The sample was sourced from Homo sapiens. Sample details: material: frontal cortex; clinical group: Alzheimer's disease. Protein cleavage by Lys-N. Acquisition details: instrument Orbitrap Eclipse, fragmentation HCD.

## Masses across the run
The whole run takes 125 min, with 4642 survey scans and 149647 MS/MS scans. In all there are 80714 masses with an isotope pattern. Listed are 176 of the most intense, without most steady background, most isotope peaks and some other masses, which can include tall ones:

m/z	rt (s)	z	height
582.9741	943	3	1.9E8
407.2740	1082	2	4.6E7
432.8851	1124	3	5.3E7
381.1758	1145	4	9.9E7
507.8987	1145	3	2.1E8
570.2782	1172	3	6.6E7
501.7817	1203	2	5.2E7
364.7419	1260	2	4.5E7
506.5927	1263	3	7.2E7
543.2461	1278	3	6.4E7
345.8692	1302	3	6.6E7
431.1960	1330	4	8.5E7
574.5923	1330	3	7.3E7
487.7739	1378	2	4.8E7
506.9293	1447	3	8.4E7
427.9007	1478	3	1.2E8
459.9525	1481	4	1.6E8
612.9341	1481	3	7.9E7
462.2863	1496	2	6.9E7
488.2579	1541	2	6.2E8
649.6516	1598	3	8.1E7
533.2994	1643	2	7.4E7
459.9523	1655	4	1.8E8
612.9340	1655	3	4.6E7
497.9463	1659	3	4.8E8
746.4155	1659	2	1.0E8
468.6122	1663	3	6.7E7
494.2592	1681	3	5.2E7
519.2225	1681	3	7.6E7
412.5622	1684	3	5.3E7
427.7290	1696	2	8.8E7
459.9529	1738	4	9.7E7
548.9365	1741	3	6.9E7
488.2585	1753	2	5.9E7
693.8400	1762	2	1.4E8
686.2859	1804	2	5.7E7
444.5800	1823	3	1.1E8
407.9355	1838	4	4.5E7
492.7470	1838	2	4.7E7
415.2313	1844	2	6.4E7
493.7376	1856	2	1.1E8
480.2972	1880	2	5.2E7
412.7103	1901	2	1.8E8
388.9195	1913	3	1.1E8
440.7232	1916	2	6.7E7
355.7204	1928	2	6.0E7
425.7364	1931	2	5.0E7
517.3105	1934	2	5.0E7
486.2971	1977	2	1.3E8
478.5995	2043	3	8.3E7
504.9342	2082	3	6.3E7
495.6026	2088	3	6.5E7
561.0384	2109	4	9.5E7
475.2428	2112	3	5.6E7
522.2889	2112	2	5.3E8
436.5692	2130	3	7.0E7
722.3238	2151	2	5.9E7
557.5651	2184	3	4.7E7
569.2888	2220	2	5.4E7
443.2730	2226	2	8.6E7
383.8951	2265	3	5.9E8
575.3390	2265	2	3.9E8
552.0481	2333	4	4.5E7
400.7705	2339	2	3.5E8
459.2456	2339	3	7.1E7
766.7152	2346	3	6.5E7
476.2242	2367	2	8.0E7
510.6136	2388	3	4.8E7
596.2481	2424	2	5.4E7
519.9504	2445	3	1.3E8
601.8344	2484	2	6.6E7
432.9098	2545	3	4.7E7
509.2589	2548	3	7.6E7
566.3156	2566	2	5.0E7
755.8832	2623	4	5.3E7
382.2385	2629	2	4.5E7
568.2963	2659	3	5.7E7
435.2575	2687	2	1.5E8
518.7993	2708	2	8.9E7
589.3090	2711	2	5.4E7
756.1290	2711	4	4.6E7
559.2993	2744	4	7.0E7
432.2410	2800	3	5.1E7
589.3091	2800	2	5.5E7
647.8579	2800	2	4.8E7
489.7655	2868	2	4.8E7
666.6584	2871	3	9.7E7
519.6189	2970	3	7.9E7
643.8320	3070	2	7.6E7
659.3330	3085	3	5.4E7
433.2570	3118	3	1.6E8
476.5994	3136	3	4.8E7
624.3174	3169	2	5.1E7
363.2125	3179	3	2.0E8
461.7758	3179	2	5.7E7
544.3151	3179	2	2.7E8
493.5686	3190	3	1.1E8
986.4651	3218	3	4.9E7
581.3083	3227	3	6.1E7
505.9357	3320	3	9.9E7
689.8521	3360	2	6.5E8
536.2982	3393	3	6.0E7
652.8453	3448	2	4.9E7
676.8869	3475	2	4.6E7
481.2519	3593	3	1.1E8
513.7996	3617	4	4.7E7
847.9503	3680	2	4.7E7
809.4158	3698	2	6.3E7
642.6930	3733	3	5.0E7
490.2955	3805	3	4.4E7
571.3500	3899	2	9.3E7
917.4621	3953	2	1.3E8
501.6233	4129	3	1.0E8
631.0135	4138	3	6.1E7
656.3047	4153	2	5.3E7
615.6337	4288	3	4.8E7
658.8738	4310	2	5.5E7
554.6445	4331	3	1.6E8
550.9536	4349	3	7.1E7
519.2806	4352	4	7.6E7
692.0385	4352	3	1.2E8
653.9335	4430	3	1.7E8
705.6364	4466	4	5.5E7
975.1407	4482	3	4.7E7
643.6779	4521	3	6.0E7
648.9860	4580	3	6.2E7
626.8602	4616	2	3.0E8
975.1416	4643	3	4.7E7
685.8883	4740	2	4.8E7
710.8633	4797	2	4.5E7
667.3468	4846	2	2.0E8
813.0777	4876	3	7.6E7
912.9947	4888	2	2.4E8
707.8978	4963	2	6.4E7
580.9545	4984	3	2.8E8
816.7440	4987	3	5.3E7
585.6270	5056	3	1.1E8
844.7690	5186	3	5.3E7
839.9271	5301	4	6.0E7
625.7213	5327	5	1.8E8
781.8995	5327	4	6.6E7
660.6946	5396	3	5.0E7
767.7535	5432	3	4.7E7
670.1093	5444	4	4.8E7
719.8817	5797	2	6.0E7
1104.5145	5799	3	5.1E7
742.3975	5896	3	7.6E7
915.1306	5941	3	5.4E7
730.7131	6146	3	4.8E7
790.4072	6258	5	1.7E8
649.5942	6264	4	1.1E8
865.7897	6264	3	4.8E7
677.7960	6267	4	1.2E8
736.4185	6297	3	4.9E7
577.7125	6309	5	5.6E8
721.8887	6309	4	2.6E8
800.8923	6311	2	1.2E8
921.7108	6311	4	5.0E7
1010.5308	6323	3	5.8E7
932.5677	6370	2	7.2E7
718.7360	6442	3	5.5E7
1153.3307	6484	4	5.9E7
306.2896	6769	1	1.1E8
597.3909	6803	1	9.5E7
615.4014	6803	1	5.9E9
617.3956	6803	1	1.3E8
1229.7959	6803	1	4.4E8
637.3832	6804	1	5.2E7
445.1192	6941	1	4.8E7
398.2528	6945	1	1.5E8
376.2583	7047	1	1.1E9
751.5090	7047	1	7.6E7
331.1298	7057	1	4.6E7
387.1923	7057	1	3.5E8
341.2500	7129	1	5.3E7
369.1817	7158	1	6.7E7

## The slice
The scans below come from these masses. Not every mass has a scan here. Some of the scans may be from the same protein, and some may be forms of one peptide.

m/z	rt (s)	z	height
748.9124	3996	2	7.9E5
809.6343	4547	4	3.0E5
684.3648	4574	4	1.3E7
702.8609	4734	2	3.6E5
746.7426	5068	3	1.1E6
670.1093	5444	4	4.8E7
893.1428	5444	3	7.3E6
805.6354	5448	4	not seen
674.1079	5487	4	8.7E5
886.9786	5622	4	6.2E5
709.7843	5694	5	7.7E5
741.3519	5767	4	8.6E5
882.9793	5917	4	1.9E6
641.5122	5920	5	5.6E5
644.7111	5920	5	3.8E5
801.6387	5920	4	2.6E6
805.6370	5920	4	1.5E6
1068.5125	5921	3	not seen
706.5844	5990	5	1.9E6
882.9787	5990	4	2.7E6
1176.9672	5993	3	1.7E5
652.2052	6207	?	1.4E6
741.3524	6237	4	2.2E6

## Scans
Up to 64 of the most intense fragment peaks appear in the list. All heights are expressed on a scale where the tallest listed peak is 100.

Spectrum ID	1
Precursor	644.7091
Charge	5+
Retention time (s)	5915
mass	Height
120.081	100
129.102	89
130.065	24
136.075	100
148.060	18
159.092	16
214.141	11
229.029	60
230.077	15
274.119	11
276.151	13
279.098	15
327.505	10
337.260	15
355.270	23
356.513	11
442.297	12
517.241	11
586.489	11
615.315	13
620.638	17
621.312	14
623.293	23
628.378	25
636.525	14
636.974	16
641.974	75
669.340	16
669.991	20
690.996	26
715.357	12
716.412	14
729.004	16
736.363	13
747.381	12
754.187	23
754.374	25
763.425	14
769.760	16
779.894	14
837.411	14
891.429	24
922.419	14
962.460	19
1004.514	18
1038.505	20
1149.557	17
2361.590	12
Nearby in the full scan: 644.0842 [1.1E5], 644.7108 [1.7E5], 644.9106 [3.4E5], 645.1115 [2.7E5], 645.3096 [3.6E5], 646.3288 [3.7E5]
Interpreted peaks: 148.06: y1, 276.15: y2, 517.24: y9^2+, 962.46: y17^2+, 641.97: y17^3+, 691.00: y18^3+, 355.27: b3, 442.30: b4, 628.38: b5, 1149.56: b9, 337.26: b3-18, 230.08: internal DN, 274.12: internal SW, 279.10: internal YD, 120.08: Imm-F, 136.08: Imm-Y, 159.09: Imm-W
Plausible peptides: {"KLISWYDNEFGYSNRVVDLM[Oxidation]AHMASKE": "possible", "KLISWYDNEFGYSNRVVDLMAHM[Oxidation]ASKE": "possible"}
Protein: Glyceraldehyde-3-phosphate dehydrogenase (GAPDH, P04406)

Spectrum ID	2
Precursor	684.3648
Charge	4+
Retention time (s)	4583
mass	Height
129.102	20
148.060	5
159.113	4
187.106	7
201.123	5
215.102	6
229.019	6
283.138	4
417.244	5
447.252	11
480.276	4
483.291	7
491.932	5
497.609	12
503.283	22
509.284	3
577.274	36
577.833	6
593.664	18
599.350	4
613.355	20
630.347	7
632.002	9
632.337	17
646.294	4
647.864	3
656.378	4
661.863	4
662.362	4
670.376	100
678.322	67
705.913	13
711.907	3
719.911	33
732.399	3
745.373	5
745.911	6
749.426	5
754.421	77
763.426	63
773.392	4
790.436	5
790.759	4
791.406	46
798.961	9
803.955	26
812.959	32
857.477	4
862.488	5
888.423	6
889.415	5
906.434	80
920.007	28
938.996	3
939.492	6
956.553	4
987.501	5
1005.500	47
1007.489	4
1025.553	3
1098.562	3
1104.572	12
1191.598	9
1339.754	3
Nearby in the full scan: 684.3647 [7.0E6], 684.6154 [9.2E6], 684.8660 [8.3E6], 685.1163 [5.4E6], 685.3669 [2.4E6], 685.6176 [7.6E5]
Interpreted peaks: 148.06: y1, 417.24: y3, 577.27: y4, 678.32: y5, 791.41: y6, 906.43: y7, 1005.50: y8, 1104.57: y9, 1191.60: y10, 630.35: b11^2+, 888.42: y7-18
Plausible peptides: {"KLTGM[Carbamidomethyl]AFRVPTANVSVVDLTC[Carbamidomethyl]RLE": "unlikely", "[Carbamidomethyl]-KLTGMAFRVPTANVSVVDLTC[Carbamidomethyl]RLE": "unlikely", "GKLTGMAFRVPTANVSVVDLTC[Carbamidomethyl]RLE": "unlikely"}
Protein: Glyceraldehyde-3-phosphate dehydrogenase (GAPDH, P04406), if the peptide is right

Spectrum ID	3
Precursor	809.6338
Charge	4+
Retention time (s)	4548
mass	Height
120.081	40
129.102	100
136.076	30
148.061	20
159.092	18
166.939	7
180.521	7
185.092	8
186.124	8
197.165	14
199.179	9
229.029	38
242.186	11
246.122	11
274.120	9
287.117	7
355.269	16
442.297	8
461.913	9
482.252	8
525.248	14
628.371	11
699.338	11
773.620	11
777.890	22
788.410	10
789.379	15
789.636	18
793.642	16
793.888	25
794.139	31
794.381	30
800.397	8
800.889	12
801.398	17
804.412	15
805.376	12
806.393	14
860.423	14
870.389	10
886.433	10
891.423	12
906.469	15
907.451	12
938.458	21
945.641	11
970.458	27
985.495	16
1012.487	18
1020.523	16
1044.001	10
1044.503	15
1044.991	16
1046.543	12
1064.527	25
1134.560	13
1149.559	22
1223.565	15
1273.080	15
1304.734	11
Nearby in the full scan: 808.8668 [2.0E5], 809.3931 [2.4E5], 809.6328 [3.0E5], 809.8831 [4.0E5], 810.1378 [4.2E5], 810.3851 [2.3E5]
Interpreted peaks: 148.06: y1, 525.25: y9^2+, 860.42: y15^2+, 970.46: y17^2+, 1044.00: y18^2+, 242.19: b2, 355.27: b3, 442.30: b4, 628.37: b5, 906.47: b7, 1020.52: b8, 1149.56: b9, 938.46: y17-64^2+, 793.64: precursor-64^4+, 805.38: precursor-17^4+, 120.08: Imm-F, 136.08: Imm-Y, 159.09: Imm-W, 793.89: precursor-64^4+ M+1, 794.14: precursor-64^4+ M+2, 1044.50: y18^2+ M+1
Plausible peptides: {"KLISWYDNEFGYSNRVVDLM[Oxidation]AHM[Oxidation]ASKE": "probable"}
Protein: Glyceraldehyde-3-phosphate dehydrogenase (GAPDH, P04406)

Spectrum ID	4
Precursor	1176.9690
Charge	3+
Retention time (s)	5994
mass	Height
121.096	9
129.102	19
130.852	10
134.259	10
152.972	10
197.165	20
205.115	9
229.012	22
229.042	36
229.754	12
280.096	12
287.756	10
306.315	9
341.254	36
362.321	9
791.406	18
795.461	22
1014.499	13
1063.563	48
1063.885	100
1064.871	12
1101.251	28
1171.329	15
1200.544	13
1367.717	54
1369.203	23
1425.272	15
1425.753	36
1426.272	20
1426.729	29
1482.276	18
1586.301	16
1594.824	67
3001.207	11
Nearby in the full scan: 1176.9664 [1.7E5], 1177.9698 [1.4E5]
Interpreted peaks: 791.41: y6, 1367.72: y25^2+, 1594.82: y29^2+, 1101.25: y30^3+, 341.25: b3, 795.46: b7, 1586.30: y29-17^2+
Plausible peptides: {"KVIPELN[Deamidated]GKLTGMAFRVPTANVSVVDLTC[Carbamidomethyl]RLE": "possible"}
Protein: Glyceraldehyde-3-phosphate dehydrogenase (GAPDH, P04406), if the peptide is right

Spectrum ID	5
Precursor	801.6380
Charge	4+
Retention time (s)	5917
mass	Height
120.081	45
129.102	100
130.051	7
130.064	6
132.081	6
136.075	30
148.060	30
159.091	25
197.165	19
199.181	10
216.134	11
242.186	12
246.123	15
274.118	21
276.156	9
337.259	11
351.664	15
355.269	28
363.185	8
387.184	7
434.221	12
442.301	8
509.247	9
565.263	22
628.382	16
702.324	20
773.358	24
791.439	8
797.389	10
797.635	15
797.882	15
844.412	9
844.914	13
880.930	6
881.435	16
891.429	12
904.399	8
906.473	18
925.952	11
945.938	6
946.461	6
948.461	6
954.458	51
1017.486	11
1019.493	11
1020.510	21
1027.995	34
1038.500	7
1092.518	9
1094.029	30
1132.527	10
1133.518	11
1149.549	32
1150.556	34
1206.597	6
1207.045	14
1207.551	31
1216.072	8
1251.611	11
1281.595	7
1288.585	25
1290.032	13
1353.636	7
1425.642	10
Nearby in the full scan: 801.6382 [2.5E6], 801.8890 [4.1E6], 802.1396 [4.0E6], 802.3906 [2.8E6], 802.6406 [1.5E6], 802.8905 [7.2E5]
Compared with scan 3, the neutral mass is about 31.98 Da lighter. The peaks in common include that scan's b2, b3, b4, b5, b7, b8, b9 and y1. Shifted by that mass, divided by the ion's charge: that scan's y9^2+ to 509.25, y15^2+ to 844.41, y17^2+ to 954.46, y18^2+ to 1028.00.
Interpreted peaks: 148.06: y1, 276.16: y2, 363.19: y3, 434.22: y4, 565.26: y5, 702.32: y6, 351.66: y6^2+, 773.36: y7, 387.18: y7^2+, 904.40: y8, 1017.49: y9, 509.25: y9^2+, 1132.53: y10, 844.41: y15^2+, 925.95: y16^2+, 954.46: y17^2+, 1028.00: y18^2+, 1092.52: y19^2+, 1207.05: y21^2+, 1288.59: y22^2+, 242.19: b2, 355.27: b3, 442.30: b4, 628.38: b5, 791.44: b6, 906.47: b7, 1020.51: b8, 1149.55: b9, 1353.64: b11, 1094.03: b18^2+, 1150.56: b19^2+, 1216.07: b20^2+, 1251.61: b21^2+, 1019.49: b26^3+, 130.05: y1-18, 945.94: y17-17^2+, 337.26: b3-18, 797.39: precursor-17^4+, 216.13: internal SK, 246.12: internal SW-28, 274.12: internal SW, 120.08: Imm-F, 136.08: Imm-Y, 159.09: Imm-W, 797.64: precursor-17^4+ M+1, 797.88: precursor-17^4+ M+2, 844.91: y15^2+ M+1, 1207.55: y21^2+ M+1
Plausible peptides: {"KLISWYDNEFGYSNRVVDLMAHMASKE": "confident"}
Protein: Glyceraldehyde-3-phosphate dehydrogenase (GAPDH, P04406)

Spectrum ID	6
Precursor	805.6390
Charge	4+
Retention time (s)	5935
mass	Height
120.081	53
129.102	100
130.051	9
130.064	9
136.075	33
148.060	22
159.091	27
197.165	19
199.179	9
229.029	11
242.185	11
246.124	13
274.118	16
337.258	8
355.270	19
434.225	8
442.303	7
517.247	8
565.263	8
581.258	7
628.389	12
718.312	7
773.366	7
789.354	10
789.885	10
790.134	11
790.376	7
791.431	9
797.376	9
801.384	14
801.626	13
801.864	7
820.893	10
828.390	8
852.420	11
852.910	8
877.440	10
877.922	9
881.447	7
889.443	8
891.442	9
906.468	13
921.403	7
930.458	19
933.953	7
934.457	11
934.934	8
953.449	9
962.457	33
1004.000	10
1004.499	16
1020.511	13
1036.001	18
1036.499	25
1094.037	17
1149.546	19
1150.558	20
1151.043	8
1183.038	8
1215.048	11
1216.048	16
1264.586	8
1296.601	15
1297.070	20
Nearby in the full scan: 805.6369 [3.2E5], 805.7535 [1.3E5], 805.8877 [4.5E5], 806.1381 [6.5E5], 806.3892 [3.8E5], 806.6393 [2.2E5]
Relative to scan 3, the neutral mass is about 15.98 Da lighter. The peaks in common include that scan's b2, b3, b4, b7, b8, b9 and y1. Shifted by that mass, divided by the ion's charge: scan 3's y9^2+ to 517.25, y15^2+ to 852.42, y17^2+ to 962.46, y18^2+ to 1036.00.
Interpreted peaks: 148.06: y1, 434.23: y4, 581.26: y5, 718.31: y6, 789.35: y7, 517.25: y9^2+, 852.42: y15^2+, 933.95: y16^2+, 962.46: y17^2+, 1036.00: y18^2+, 1215.05: y21^2+, 242.19: b2, 355.27: b3, 442.30: b4, 628.39: b5, 791.43: b6, 906.47: b7, 1020.51: b8, 1149.55: b9, 1296.60: b10, 1036.50: b17^2+, 1094.04: b18^2+, 1150.56: b19^2+, 130.05: y1-18, 930.46: y17-64^2+, 953.45: y17-18^2+, 1183.04: y21-64^2+, 337.26: b3-18, 889.44: b7-17, 801.38: precursor-17^4+, 246.12: internal SW-28, 274.12: internal SW, 120.08: Imm-F, 136.08: Imm-Y, 159.09: Imm-W, 934.46: y16^2+ M+1
Plausible peptides: {"KLISWYDNEFGYSNRVVDLMAHM[Oxidation]ASKE": "probable", "KLISWYDNEFGYSNRVVDLM[Oxidation]AHMASKE": "unlikely"}
Protein: Glyceraldehyde-3-phosphate dehydrogenase (GAPDH, P04406)

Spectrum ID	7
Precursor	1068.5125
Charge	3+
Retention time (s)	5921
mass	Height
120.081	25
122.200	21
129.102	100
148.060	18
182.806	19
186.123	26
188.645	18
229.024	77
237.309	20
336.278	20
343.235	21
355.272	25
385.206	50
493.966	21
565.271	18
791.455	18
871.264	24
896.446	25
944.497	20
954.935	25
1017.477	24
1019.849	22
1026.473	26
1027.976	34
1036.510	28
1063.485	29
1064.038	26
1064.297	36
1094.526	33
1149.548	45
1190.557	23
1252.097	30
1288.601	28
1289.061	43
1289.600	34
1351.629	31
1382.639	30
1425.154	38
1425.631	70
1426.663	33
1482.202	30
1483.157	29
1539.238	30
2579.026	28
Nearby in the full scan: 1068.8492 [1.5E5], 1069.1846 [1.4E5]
The same neutral mass as scan 5, at another charge and at about the same time. Recurring here: scan 5's b3, b6, b9, y1, y5, y9, y18^2+ and y22^2+.
Interpreted peaks: 148.06: y1, 565.27: y5, 1017.48: y9, 1027.98: y18^2+, 1288.60: y22^2+, 1425.15: y24^2+, 355.27: b3, 791.46: b6, 1149.55: b9, 1036.51: b17^2+, 120.08: Imm-F
Plausible peptides: {"KLISWYDNEFGYSNRVVDLMAHMASKE": "probable"}
Protein: Glyceraldehyde-3-phosphate dehydrogenase (GAPDH, P04406)

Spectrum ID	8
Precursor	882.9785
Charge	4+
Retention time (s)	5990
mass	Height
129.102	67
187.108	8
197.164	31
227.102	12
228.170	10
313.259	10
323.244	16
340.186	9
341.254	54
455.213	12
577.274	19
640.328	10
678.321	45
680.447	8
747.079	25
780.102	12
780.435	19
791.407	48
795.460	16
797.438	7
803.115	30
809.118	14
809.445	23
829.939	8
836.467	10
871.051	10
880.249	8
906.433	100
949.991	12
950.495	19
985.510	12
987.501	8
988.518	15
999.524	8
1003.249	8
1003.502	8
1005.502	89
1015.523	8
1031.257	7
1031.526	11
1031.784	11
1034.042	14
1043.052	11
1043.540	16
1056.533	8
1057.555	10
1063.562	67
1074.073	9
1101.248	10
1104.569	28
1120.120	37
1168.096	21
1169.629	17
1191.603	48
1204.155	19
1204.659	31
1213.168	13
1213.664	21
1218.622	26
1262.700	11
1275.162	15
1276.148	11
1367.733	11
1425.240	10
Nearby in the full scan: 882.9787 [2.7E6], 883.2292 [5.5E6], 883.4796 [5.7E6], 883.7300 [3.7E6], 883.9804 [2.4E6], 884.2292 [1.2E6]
Interpreted peaks: 577.27: y4, 678.32: y5, 791.41: y6, 906.43: y7, 1005.50: y8, 1104.57: y9, 1191.60: y10, 1074.07: y19^2+, 1168.10: y21^2+, 1218.62: y22^2+, 1275.16: y23^2+, 1367.73: y25^2+, 1425.24: y26^2+, 950.50: y26^3+, 1063.56: y29^3+, 1101.25: y30^3+, 228.17: b2, 341.25: b3, 795.46: b7, 1120.12: b21^2+, 747.08: b21^3+, 780.10: b22^3+, 1213.17: b23^2+, 809.12: b23^3+, 1262.70: b24^2+, 987.50: y8-18, 323.24: b3-18, 1204.16: b23-18^2+, 1204.66: b23-17^2+, 313.26: a3, 187.11: internal VS, 227.10: internal PE, 340.19: internal IPE, 455.21: internal PELN[Deamidated], 640.33: internal PELN[Deamidated]GK, 780.44: b22^3+ M+1, 809.45: b23^3+ M+1, 1213.66: b23^2+ M+1
Plausible peptides: {"KVIPELN[Deamidated]GKLTGMAFRVPTANVSVVDLTC[Carbamidomethyl]RLE": "confident"}
Protein: Glyceraldehyde-3-phosphate dehydrogenase (GAPDH, P04406)

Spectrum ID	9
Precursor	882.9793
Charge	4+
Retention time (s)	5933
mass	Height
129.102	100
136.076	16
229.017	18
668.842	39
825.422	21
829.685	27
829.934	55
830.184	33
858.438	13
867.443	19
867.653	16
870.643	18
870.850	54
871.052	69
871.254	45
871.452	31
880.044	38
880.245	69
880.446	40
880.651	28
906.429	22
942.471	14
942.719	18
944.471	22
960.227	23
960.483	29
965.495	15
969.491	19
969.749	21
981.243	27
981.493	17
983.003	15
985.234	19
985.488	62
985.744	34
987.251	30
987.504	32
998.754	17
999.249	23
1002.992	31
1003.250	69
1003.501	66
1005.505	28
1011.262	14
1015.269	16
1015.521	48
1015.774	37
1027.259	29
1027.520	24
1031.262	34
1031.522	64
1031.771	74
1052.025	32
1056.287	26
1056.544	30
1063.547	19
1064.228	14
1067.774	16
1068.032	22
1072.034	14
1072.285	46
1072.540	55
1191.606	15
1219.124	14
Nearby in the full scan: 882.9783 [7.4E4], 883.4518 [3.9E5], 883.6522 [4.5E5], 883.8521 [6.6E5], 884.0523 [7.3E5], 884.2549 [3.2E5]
Interpreted peaks: 906.43: y7, 1005.51: y8, 1191.61: y10, 1063.55: y29^3+, 987.50: y8-18
Plausible peptides: {"KVIPELN[Deamidated]GKLTGMAFRVPTANVSVVDLTC[Carbamidomethyl]RLE": "unlikely", "KVIPELNGKLTGMAFRVPTAN[Deamidated]VSVVDLTC[Carbamidomethyl]RLE": "unlikely"}
Protein: Glyceraldehyde-3-phosphate dehydrogenase (GAPDH, P04406), if the peptide is right

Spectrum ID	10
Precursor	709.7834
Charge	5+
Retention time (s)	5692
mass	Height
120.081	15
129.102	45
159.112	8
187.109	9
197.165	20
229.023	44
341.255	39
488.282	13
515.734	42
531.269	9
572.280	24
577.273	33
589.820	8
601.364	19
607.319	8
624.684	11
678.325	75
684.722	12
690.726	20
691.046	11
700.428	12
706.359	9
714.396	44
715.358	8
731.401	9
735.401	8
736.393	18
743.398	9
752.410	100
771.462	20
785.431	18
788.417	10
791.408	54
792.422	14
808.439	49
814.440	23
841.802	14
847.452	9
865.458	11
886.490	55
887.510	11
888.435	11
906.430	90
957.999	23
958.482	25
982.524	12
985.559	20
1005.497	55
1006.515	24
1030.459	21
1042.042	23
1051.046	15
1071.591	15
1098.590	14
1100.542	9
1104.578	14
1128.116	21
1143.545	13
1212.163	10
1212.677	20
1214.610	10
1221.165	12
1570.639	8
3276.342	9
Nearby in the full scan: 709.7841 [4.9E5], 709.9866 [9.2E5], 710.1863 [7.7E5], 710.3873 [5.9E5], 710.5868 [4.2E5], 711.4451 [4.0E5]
Interpreted peaks: 577.27: y4, 678.33: y5, 791.41: y6, 906.43: y7, 1005.50: y8, 1104.58: y9, 341.26: b3, 735.40: b14^2+, 624.68: b17^3+, 690.73: b19^3+, 714.40: b20^3+, 1128.12: b21^2+, 752.41: b21^3+, 785.43: b22^3+, 1221.17: b23^2+, 814.44: b23^3+, 847.45: b24^3+, 888.44: y7-18, 1212.16: b23-18^2+, 159.11: internal VS-28, 187.11: internal VS, 531.27: internal LTC[Carbamidomethyl]R, 120.08: Imm-F
Plausible peptides: {"KVIPELN[Deamidated]GKLTGM[Oxidation]AFRVPTANVSVVDLTC[Carbamidomethyl]RLE": "possible", "KVIPELNGKLTGM[Oxidation]AFRVPTAN[Deamidated]VSVVDLTC[Carbamidomethyl]RLE": "unlikely"}
Protein: Glyceraldehyde-3-phosphate dehydrogenase (GAPDH, P04406)

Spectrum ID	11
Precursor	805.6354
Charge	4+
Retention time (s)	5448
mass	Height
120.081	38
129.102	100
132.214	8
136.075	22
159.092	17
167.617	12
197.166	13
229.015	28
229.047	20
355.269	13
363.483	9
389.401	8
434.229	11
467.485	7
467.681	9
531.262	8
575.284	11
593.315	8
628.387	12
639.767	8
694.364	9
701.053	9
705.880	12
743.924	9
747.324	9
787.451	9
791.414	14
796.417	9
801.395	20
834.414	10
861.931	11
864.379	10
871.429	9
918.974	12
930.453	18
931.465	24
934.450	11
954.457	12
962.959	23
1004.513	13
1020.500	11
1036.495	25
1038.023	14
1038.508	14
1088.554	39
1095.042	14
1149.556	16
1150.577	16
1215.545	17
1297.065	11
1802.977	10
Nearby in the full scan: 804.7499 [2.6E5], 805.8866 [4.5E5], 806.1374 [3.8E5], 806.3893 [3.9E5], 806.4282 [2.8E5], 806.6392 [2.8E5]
Interpreted peaks: 434.23: y4, 355.27: b3, 628.39: b5, 1020.50: b8, 1149.56: b9, 575.28: b9^2+, 1036.50: b17^2+, 1150.58: b19^2+, 801.40: precursor-17^4+, 120.08: Imm-F, 136.08: Imm-Y, 159.09: Imm-W
Plausible peptides: {"KLISWYDNEFGYSNRVVDLM[Oxidation]AHMASKE": "possible", "KLISWYDNEFGYSNRVVDLMAHM[Oxidation]ASKE": "possible"}
Protein: Glyceraldehyde-3-phosphate dehydrogenase (GAPDH, P04406)

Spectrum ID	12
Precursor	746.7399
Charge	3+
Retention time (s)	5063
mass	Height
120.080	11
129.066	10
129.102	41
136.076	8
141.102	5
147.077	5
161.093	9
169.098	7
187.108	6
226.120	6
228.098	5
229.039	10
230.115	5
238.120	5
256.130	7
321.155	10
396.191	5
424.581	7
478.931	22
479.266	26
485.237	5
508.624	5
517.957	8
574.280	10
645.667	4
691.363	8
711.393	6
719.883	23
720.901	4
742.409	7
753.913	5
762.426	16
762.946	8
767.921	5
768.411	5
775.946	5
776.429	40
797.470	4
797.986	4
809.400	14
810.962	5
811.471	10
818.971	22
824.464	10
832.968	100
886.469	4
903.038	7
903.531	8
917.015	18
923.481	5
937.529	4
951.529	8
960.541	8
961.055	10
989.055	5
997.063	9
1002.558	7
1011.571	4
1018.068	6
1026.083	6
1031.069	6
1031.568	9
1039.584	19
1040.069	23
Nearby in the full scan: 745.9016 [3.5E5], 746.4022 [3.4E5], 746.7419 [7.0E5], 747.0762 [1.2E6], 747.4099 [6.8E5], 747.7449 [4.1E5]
Interpreted peaks: -
Plausible peptides: no peptide assigned

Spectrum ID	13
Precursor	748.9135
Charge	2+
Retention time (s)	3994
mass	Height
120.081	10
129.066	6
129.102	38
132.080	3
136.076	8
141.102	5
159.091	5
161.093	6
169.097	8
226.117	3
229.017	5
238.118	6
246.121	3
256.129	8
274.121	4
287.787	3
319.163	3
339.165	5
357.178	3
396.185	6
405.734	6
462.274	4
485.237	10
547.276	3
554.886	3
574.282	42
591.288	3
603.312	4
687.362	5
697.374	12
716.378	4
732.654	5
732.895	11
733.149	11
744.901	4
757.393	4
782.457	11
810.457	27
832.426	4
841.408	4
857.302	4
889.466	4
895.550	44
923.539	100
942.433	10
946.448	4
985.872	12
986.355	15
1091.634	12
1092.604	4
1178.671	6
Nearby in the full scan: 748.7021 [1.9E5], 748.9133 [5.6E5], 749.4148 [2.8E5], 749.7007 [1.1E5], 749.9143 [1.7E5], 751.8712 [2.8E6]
Interpreted peaks: 161.09: y2, 319.16: y4, 574.28: y7, 687.36: y8, 697.37: b7, 810.46: b8, 405.73: b8^2+, 923.54: b9, 462.27: b9^2+, 1091.63: b11, 1178.67: b12, 782.46: a8, 895.55: a9, 129.07: internal GA, 141.10: internal PA-28, 169.10: internal PA, 238.12: internal PAS-18, 256.13: internal PAS, 357.18: internal PAST, 485.24: internal PASTGA
Plausible peptides: {"GRGALQNIIPASTGAA": "probable"}
Protein: Glyceraldehyde-3-phosphate dehydrogenase (GAPDH, P04406)

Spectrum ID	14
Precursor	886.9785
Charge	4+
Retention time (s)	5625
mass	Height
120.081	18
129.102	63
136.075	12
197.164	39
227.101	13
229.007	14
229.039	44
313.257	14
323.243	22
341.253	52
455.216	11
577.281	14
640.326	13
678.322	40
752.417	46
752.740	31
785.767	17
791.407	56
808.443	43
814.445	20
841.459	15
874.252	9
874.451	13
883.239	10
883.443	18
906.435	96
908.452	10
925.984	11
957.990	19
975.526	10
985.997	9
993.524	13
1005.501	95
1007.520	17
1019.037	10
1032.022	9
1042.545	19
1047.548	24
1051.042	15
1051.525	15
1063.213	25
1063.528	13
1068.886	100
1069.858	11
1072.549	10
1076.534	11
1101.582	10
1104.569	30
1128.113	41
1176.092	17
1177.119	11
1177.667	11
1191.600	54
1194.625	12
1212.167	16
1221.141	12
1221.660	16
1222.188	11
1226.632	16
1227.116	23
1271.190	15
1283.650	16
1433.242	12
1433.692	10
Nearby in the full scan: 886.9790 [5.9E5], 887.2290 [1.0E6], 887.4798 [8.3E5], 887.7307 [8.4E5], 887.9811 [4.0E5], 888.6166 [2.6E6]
Relative to scan 8, this peptide measures about 16.00 Da heavier. The peaks in common include scan 8's b3, y4, y5, y6, y7, y8, y9 and y10. Shifted by that mass, divided by the ion's charge: that scan's b21^2+ to 1128.11, b21^3+ to 752.42, b23^3+ to 814.45, y21^2+ to 1176.09, y22^2+ to 1226.63.
Interpreted peaks: 577.28: y4, 678.32: y5, 791.41: y6, 906.44: y7, 1005.50: y8, 1104.57: y9, 1191.60: y10, 1176.09: y21^2+, 1226.63: y22^2+, 1433.24: y26^2+, 993.52: y27^3+, 1068.89: y29^3+, 341.25: b3, 1128.11: b21^2+, 752.42: b21^3+, 814.45: b23^3+, 1194.63: y22-64^2+, 323.24: b3-18, 1212.17: b23-18^2+, 313.26: a3, 227.10: internal PE, 455.22: internal PELN[Deamidated], 640.33: internal PELN[Deamidated]GK, 120.08: Imm-F
Plausible peptides: {"KVIPELN[Deamidated]GKLTGM[Oxidation]AFRVPTANVSVVDLTC[Carbamidomethyl]RLE": "possible", "KVIPELNGKLTGM[Oxidation]AFRVPTAN[Deamidated]VSVVDLTC[Carbamidomethyl]RLE": "unlikely"}
Protein: Glyceraldehyde-3-phosphate dehydrogenase (GAPDH, P04406), if the peptide is right

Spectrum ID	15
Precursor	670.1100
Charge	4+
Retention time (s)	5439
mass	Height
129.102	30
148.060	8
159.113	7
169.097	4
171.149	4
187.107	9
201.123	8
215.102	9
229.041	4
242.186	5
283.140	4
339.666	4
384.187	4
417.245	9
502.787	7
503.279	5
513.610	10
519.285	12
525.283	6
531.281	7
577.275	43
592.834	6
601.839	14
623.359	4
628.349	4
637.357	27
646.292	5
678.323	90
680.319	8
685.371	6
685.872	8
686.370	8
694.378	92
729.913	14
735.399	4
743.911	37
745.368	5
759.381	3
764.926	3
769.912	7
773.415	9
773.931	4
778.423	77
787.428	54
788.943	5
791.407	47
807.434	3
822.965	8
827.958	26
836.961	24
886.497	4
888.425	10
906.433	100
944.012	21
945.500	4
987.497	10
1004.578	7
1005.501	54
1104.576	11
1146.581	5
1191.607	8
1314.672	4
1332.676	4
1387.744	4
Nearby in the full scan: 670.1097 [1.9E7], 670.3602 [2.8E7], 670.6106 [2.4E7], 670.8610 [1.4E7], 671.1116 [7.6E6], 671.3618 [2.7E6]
Relative to scan 8, the neutral mass is about 851.47 Da lighter. Shared peaks include scan 8's y4, y5, y6, y7, y8, y9 and y10. Moved by the same mass, divided by the ion's charge: scan 8's b21^2+ to 694.38 (b13^2+ here), b23^2+ to 787.43 (b15^2+ here), b23^3+ to 525.28 (b15^3+ here), b24^2+ to 836.96 (b16^2+ here).
Interpreted peaks: 148.06: y1, 417.25: y3, 577.28: y4, 678.32: y5, 339.67: y5^2+, 791.41: y6, 906.43: y7, 1005.50: y8, 1104.58: y9, 1191.61: y10, 242.19: b2, 1004.58: b9, 502.79: b9^2+, 601.84: b11^2+, 637.36: b12^2+, 1387.74: b13, 694.38: b13^2+, 743.91: b14^2+, 787.43: b15^2+, 525.28: b15^3+, 836.96: b16^2+, 886.50: b17^2+, 944.01: b18^2+, 888.43: y7-18, 987.50: y8-18, 592.83: b11-18^2+, 628.35: b12-18^2+, 685.37: b13-18^2+, 685.87: b13-17^2+, 735.40: b14-17^2+, 778.42: b15-18^2+, 827.96: b16-18^2+, 159.11: internal VS-28, 169.10: internal VS-18, 187.11: internal VS, 215.10: internal VD, 384.19: internal PTAN, 686.37: b13-17^2+ M+1
Plausible peptides: {"KLTGMAFRVPTANVSVVDLTC[Carbamidomethyl]RLE": "confident"}
Protein: Glyceraldehyde-3-phosphate dehydrogenase (GAPDH, P04406)

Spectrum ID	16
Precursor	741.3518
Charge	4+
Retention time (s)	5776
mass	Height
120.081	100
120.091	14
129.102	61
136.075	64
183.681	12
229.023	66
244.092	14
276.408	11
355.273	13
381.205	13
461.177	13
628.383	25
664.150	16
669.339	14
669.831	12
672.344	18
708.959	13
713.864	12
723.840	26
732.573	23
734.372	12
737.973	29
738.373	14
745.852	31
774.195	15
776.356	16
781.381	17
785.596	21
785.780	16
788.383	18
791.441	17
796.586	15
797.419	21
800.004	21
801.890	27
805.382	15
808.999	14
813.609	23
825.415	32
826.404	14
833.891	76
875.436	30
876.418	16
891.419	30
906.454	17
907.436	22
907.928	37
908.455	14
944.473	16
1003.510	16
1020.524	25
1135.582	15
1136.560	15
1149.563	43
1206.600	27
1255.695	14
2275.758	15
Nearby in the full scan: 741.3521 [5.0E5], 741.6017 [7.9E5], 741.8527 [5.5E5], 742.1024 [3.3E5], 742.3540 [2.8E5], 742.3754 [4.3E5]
Against scan 6, the neutral mass is about 257.15 Da lighter. Recurring here: scan 6's b3, b5, b6, b7, b8 and b9. Moved by the same mass, divided by the ion's charge: scan 6's y15^2+ to 723.84 (y13^2+ here), y16^2+ to 805.38 (y14^2+ here), y17^2+ to 833.89 (y15^2+ here), y18^2+ to 907.44 (y16^2+ here).
Interpreted peaks: 461.18: y4, 776.36: y7, 723.84: y13^2+, 805.38: y14^2+, 833.89: y15^2+, 907.44: y16^2+, 355.27: b3, 628.38: b5, 791.44: b6, 906.45: b7, 1020.52: b8, 1149.56: b9, 801.89: y15-64^2+, 120.08: Imm-F, 136.08: Imm-Y
Plausible peptides: {"KLISWYDNEFGYSNRVVDLMAHM[Oxidation]AS": "likely", "KLISWYDNEFGYSNRVVDLM[Oxidation]AHMAS": "unlikely"}
Protein: Glyceraldehyde-3-phosphate dehydrogenase (GAPDH, P04406)

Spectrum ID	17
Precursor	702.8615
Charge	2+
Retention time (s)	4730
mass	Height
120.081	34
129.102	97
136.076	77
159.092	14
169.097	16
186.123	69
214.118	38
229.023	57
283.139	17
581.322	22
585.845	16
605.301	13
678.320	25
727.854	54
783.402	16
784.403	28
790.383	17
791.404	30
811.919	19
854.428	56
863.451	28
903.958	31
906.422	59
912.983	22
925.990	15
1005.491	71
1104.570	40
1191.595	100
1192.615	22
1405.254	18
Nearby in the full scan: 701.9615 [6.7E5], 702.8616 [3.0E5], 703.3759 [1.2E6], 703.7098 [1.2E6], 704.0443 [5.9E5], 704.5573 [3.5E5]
Relative to scan 15, the neutral mass is about 1272.70 Da lighter. The peaks in common include that scan's y5, y6, y7, y8, y9 and y10.
Interpreted peaks: 678.32: y5, 791.40: y6, 906.42: y7, 1005.49: y8, 1104.57: y9, 1191.60: y10, 214.12: b2, 283.14: b3-18, 186.12: a2
Plausible peptides: {"NVSVVDLTC[Carbamidomethyl]RLE": "confident"}
Protein: Glyceraldehyde-3-phosphate dehydrogenase (GAPDH, P04406)

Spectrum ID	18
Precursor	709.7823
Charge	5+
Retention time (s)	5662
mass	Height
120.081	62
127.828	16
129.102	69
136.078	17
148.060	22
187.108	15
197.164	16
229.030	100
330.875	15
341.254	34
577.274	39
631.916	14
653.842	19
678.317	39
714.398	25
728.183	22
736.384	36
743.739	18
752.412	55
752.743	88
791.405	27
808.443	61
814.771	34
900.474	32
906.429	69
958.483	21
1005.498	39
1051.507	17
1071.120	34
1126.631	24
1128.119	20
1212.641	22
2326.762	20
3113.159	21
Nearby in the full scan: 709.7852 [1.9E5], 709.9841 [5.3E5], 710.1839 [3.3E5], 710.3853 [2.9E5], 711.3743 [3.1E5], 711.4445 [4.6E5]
Compared with scan 8, the neutral mass is about 15.99 Da heavier. Shared peaks include that scan's b3, y4, y5, y6, y7 and y8. Shifted by that mass, divided by the ion's charge: that scan's b21^2+ to 1128.12, b21^3+ to 752.41.
Interpreted peaks: 148.06: y1, 577.27: y4, 678.32: y5, 791.41: y6, 906.43: y7, 1005.50: y8, 341.25: b3, 714.40: b20^3+, 1128.12: b21^2+, 752.41: b21^3+, 1212.64: b23-17^2+, 120.08: Imm-F, 752.74: b21^3+ M+1
Plausible peptides: {"KVIPELN[Deamidated]GKLTGM[Oxidation]AFRVPTANVSVVDLTC[Carbamidomethyl]RLE": "possible", "KVIPELNGKLTGM[Oxidation]AFRVPTAN[Deamidated]VSVVDLTC[Carbamidomethyl]RLE": "unlikely"}
Protein: Glyceraldehyde-3-phosphate dehydrogenase (GAPDH, P04406)

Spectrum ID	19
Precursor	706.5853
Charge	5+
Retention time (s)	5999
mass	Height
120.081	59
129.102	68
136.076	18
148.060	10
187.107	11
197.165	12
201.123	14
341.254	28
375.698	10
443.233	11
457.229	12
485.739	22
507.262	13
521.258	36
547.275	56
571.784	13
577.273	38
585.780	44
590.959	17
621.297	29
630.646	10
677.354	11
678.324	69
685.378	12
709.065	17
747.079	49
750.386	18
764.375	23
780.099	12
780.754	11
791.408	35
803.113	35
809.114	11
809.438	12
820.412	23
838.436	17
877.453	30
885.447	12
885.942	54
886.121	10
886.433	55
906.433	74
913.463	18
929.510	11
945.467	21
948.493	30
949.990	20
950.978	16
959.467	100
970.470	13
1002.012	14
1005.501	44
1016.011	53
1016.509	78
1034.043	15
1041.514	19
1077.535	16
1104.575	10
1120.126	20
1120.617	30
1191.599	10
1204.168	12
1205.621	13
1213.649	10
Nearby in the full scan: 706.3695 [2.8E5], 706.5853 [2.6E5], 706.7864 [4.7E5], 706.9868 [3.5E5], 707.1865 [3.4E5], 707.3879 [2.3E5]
Same neutral mass as scan 8, in a different charge state and at about the same time. The peaks in common include scan 8's b23^3+, y4, y5, y6, y7, y8, y9 and y10.
Interpreted peaks: 148.06: y1, 577.27: y4, 678.32: y5, 791.41: y6, 906.43: y7, 1005.50: y8, 1104.58: y9, 1191.60: y10, 341.25: b3, 685.38: b19^3+, 709.07: b20^3+, 1120.13: b21^2+, 747.08: b21^3+, 780.10: b22^3+, 809.11: b23^3+, 1204.17: b23-18^2+, 120.08: Imm-F
Plausible peptides: {"KVIPELN[Deamidated]GKLTGMAFRVPTANVSVVDLTC[Carbamidomethyl]RLE": "possible", "KVIPELNGKLTGMAFRVPTAN[Deamidated]VSVVDLTC[Carbamidomethyl]RLE": "unlikely"}
Protein: Glyceraldehyde-3-phosphate dehydrogenase (GAPDH, P04406), if the peptide is right

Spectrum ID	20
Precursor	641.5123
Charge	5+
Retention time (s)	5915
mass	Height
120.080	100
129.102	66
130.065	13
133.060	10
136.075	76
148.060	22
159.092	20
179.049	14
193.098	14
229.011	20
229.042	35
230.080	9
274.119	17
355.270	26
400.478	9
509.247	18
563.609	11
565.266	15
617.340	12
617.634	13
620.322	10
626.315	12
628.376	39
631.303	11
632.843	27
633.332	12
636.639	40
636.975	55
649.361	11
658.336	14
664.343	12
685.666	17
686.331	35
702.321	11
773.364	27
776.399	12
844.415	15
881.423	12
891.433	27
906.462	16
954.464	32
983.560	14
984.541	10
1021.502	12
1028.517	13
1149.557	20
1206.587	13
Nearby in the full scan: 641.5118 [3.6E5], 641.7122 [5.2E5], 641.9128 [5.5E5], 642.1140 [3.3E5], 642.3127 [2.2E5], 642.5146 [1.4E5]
The same neutral mass as scan 5, in a different charge state and at about the same time. Recurring here: scan 5's b9, y1, y5, y6, y7, y9^2+, y15^2+ and y17^2+.
Interpreted peaks: 148.06: y1, 565.27: y5, 702.32: y6, 773.36: y7, 509.25: y9^2+, 844.42: y15^2+, 617.63: y16^3+, 954.46: y17^2+, 636.64: y17^3+, 685.67: y18^3+, 355.27: b3, 628.38: b5, 906.46: b7, 1149.56: b9, 274.12: internal SW, 120.08: Imm-F, 136.08: Imm-Y, 159.09: Imm-W, 636.98: y17^3+ M+1
Plausible peptides: {"KLISWYDNEFGYSNRVVDLMAHMASKE": "confident"}
Protein: Glyceraldehyde-3-phosphate dehydrogenase (GAPDH, P04406)

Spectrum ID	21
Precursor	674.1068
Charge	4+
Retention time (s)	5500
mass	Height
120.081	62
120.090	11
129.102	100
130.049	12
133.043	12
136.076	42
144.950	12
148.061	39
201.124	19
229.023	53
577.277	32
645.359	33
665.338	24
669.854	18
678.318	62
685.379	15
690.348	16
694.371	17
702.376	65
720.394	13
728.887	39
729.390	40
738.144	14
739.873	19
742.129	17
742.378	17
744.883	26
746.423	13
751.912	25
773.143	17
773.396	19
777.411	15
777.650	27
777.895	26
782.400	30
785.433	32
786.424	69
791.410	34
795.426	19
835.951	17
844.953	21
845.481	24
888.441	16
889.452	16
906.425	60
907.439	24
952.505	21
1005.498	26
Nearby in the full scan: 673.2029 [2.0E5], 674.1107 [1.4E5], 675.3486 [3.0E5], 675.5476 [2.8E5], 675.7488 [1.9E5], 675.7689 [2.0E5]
Compared with scan 15, the neutral mass is about 15.99 Da heavier. Shared peaks include that scan's y1, y4, y5, y6, y7 and y8. Moved by the same mass, divided by the ion's charge: that scan's b12^2+ to 645.36, b13^2+ to 702.38, b14^2+ to 751.91, b15^2+ to 795.43, b16^2+ to 844.95.
Interpreted peaks: 148.06: y1, 577.28: y4, 678.32: y5, 791.41: y6, 906.43: y7, 1005.50: y8, 645.36: b12^2+, 702.38: b13^2+, 751.91: b14^2+, 795.43: b15^2+, 844.95: b16^2+, 130.05: y1-18, 773.40: y6-18, 888.44: y7-18, 786.42: b15-18^2+, 835.95: b16-18^2+, 669.85: precursor-17^4+, 120.08: Imm-F, 133.04: Imm-C(cam), 889.45: y7-18 M+1
Plausible peptides: {"KLTGM[Oxidation]AFRVPTANVSVVDLTC[Carbamidomethyl]RLE": "probable"}
Protein: Glyceraldehyde-3-phosphate dehydrogenase (GAPDH, P04406)

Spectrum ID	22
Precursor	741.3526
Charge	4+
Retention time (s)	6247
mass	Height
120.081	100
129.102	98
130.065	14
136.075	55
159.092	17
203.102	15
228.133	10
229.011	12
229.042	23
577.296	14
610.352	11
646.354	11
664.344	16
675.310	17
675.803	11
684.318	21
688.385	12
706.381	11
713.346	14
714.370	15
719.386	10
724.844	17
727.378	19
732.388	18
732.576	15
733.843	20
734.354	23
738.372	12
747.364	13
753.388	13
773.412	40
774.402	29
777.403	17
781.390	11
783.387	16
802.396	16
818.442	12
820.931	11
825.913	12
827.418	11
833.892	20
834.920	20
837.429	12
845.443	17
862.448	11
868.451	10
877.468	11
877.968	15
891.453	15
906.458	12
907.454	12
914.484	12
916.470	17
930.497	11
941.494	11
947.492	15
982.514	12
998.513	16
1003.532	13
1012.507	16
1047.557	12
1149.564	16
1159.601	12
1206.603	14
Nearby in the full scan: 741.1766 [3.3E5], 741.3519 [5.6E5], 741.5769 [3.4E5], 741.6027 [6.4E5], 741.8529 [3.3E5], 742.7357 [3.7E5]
Interpreted peaks: 833.89: y15^2+, 906.46: b7, 1149.56: b9, 120.08: Imm-F, 136.08: Imm-Y, 159.09: Imm-W, 907.45: b7 M+1
Plausible peptides: {"KLISWYDNEFGYSNRVVDLM[Oxidation]AHMAS": "possible", "KLISWYDNEFGYSNRVVDLMAHM[Oxidation]AS": "unlikely"}
Protein: Glyceraldehyde-3-phosphate dehydrogenase (GAPDH, P04406), if the peptide is right

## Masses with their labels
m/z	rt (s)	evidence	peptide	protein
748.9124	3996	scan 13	GRGALQNIIPASTGAA	GAPDH
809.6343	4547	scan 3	KLISWYDNEFGYSNRVVDLM[Oxidation]AHM[Oxidation]ASKE	GAPDH
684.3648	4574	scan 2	KLTGM[Carbamidomethyl]AFRVPTANVSVVDLTC[Carbamidomethyl]RLE (only a guess)	GAPDH, if the peptide is right
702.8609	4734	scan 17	NVSVVDLTC[Carbamidomethyl]RLE	GAPDH
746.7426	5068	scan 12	not assigned	-
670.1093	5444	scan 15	KLTGMAFRVPTANVSVVDLTC[Carbamidomethyl]RLE	GAPDH
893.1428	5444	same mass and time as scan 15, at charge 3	KLTGMAFRVPTANVSVVDLTC[Carbamidomethyl]RLE	GAPDH
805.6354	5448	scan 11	KLISWYDNEFGYSNRVVDLM[Oxidation]AHMASKE (site uncertain)	GAPDH
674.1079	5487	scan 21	KLTGM[Oxidation]AFRVPTANVSVVDLTC[Carbamidomethyl]RLE	GAPDH
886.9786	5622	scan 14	KVIPELN[Deamidated]GKLTGM[Oxidation]AFRVPTANVSVVDLTC[Carbamidomethyl]RLE (uncertain)	GAPDH, if the peptide is right
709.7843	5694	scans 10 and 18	KVIPELN[Deamidated]GKLTGM[Oxidation]AFRVPTANVSVVDLTC[Carbamidomethyl]RLE (uncertain)	GAPDH
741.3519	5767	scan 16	KLISWYDNEFGYSNRVVDLMAHM[Oxidation]AS (site uncertain)	GAPDH
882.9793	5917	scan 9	KVIPELN[Deamidated]GKLTGMAFRVPTANVSVVDLTC[Carbamidomethyl]RLE (only a guess)	GAPDH, if the peptide is right
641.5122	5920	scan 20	KLISWYDNEFGYSNRVVDLMAHMASKE	GAPDH
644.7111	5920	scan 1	KLISWYDNEFGYSNRVVDLM[Oxidation]AHMASKE (site uncertain)	GAPDH
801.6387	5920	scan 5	KLISWYDNEFGYSNRVVDLMAHMASKE	GAPDH
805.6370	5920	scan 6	KLISWYDNEFGYSNRVVDLMAHM[Oxidation]ASKE (site uncertain)	GAPDH
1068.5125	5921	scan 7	KLISWYDNEFGYSNRVVDLMAHMASKE	GAPDH
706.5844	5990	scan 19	KVIPELN[Deamidated]GKLTGMAFRVPTANVSVVDLTC[Carbamidomethyl]RLE (uncertain)	GAPDH, if the peptide is right
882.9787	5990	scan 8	KVIPELN[Deamidated]GKLTGMAFRVPTANVSVVDLTC[Carbamidomethyl]RLE	GAPDH
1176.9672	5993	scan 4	KVIPELN[Deamidated]GKLTGMAFRVPTANVSVVDLTC[Carbamidomethyl]RLE (uncertain)	GAPDH, if the peptide is right
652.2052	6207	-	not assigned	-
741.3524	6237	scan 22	KLISWYDNEFGYSNRVVDLM[Oxidation]AHMAS (only a guess)	GAPDH, if the peptide is right

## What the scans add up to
- Scans 1, 3, 5, 6, 7, 8, 10, 11, 13, 15, 16, 17, 18, 20 and 21: 6 peptides of Glyceraldehyde-3-phosphate dehydrogenase (GAPDH, P04406). These scans cover residues 199-214, 219-250 and 309-335 of its 335 residues. Scans 2, 4, 9, 14, 19 and 22 may belong here too.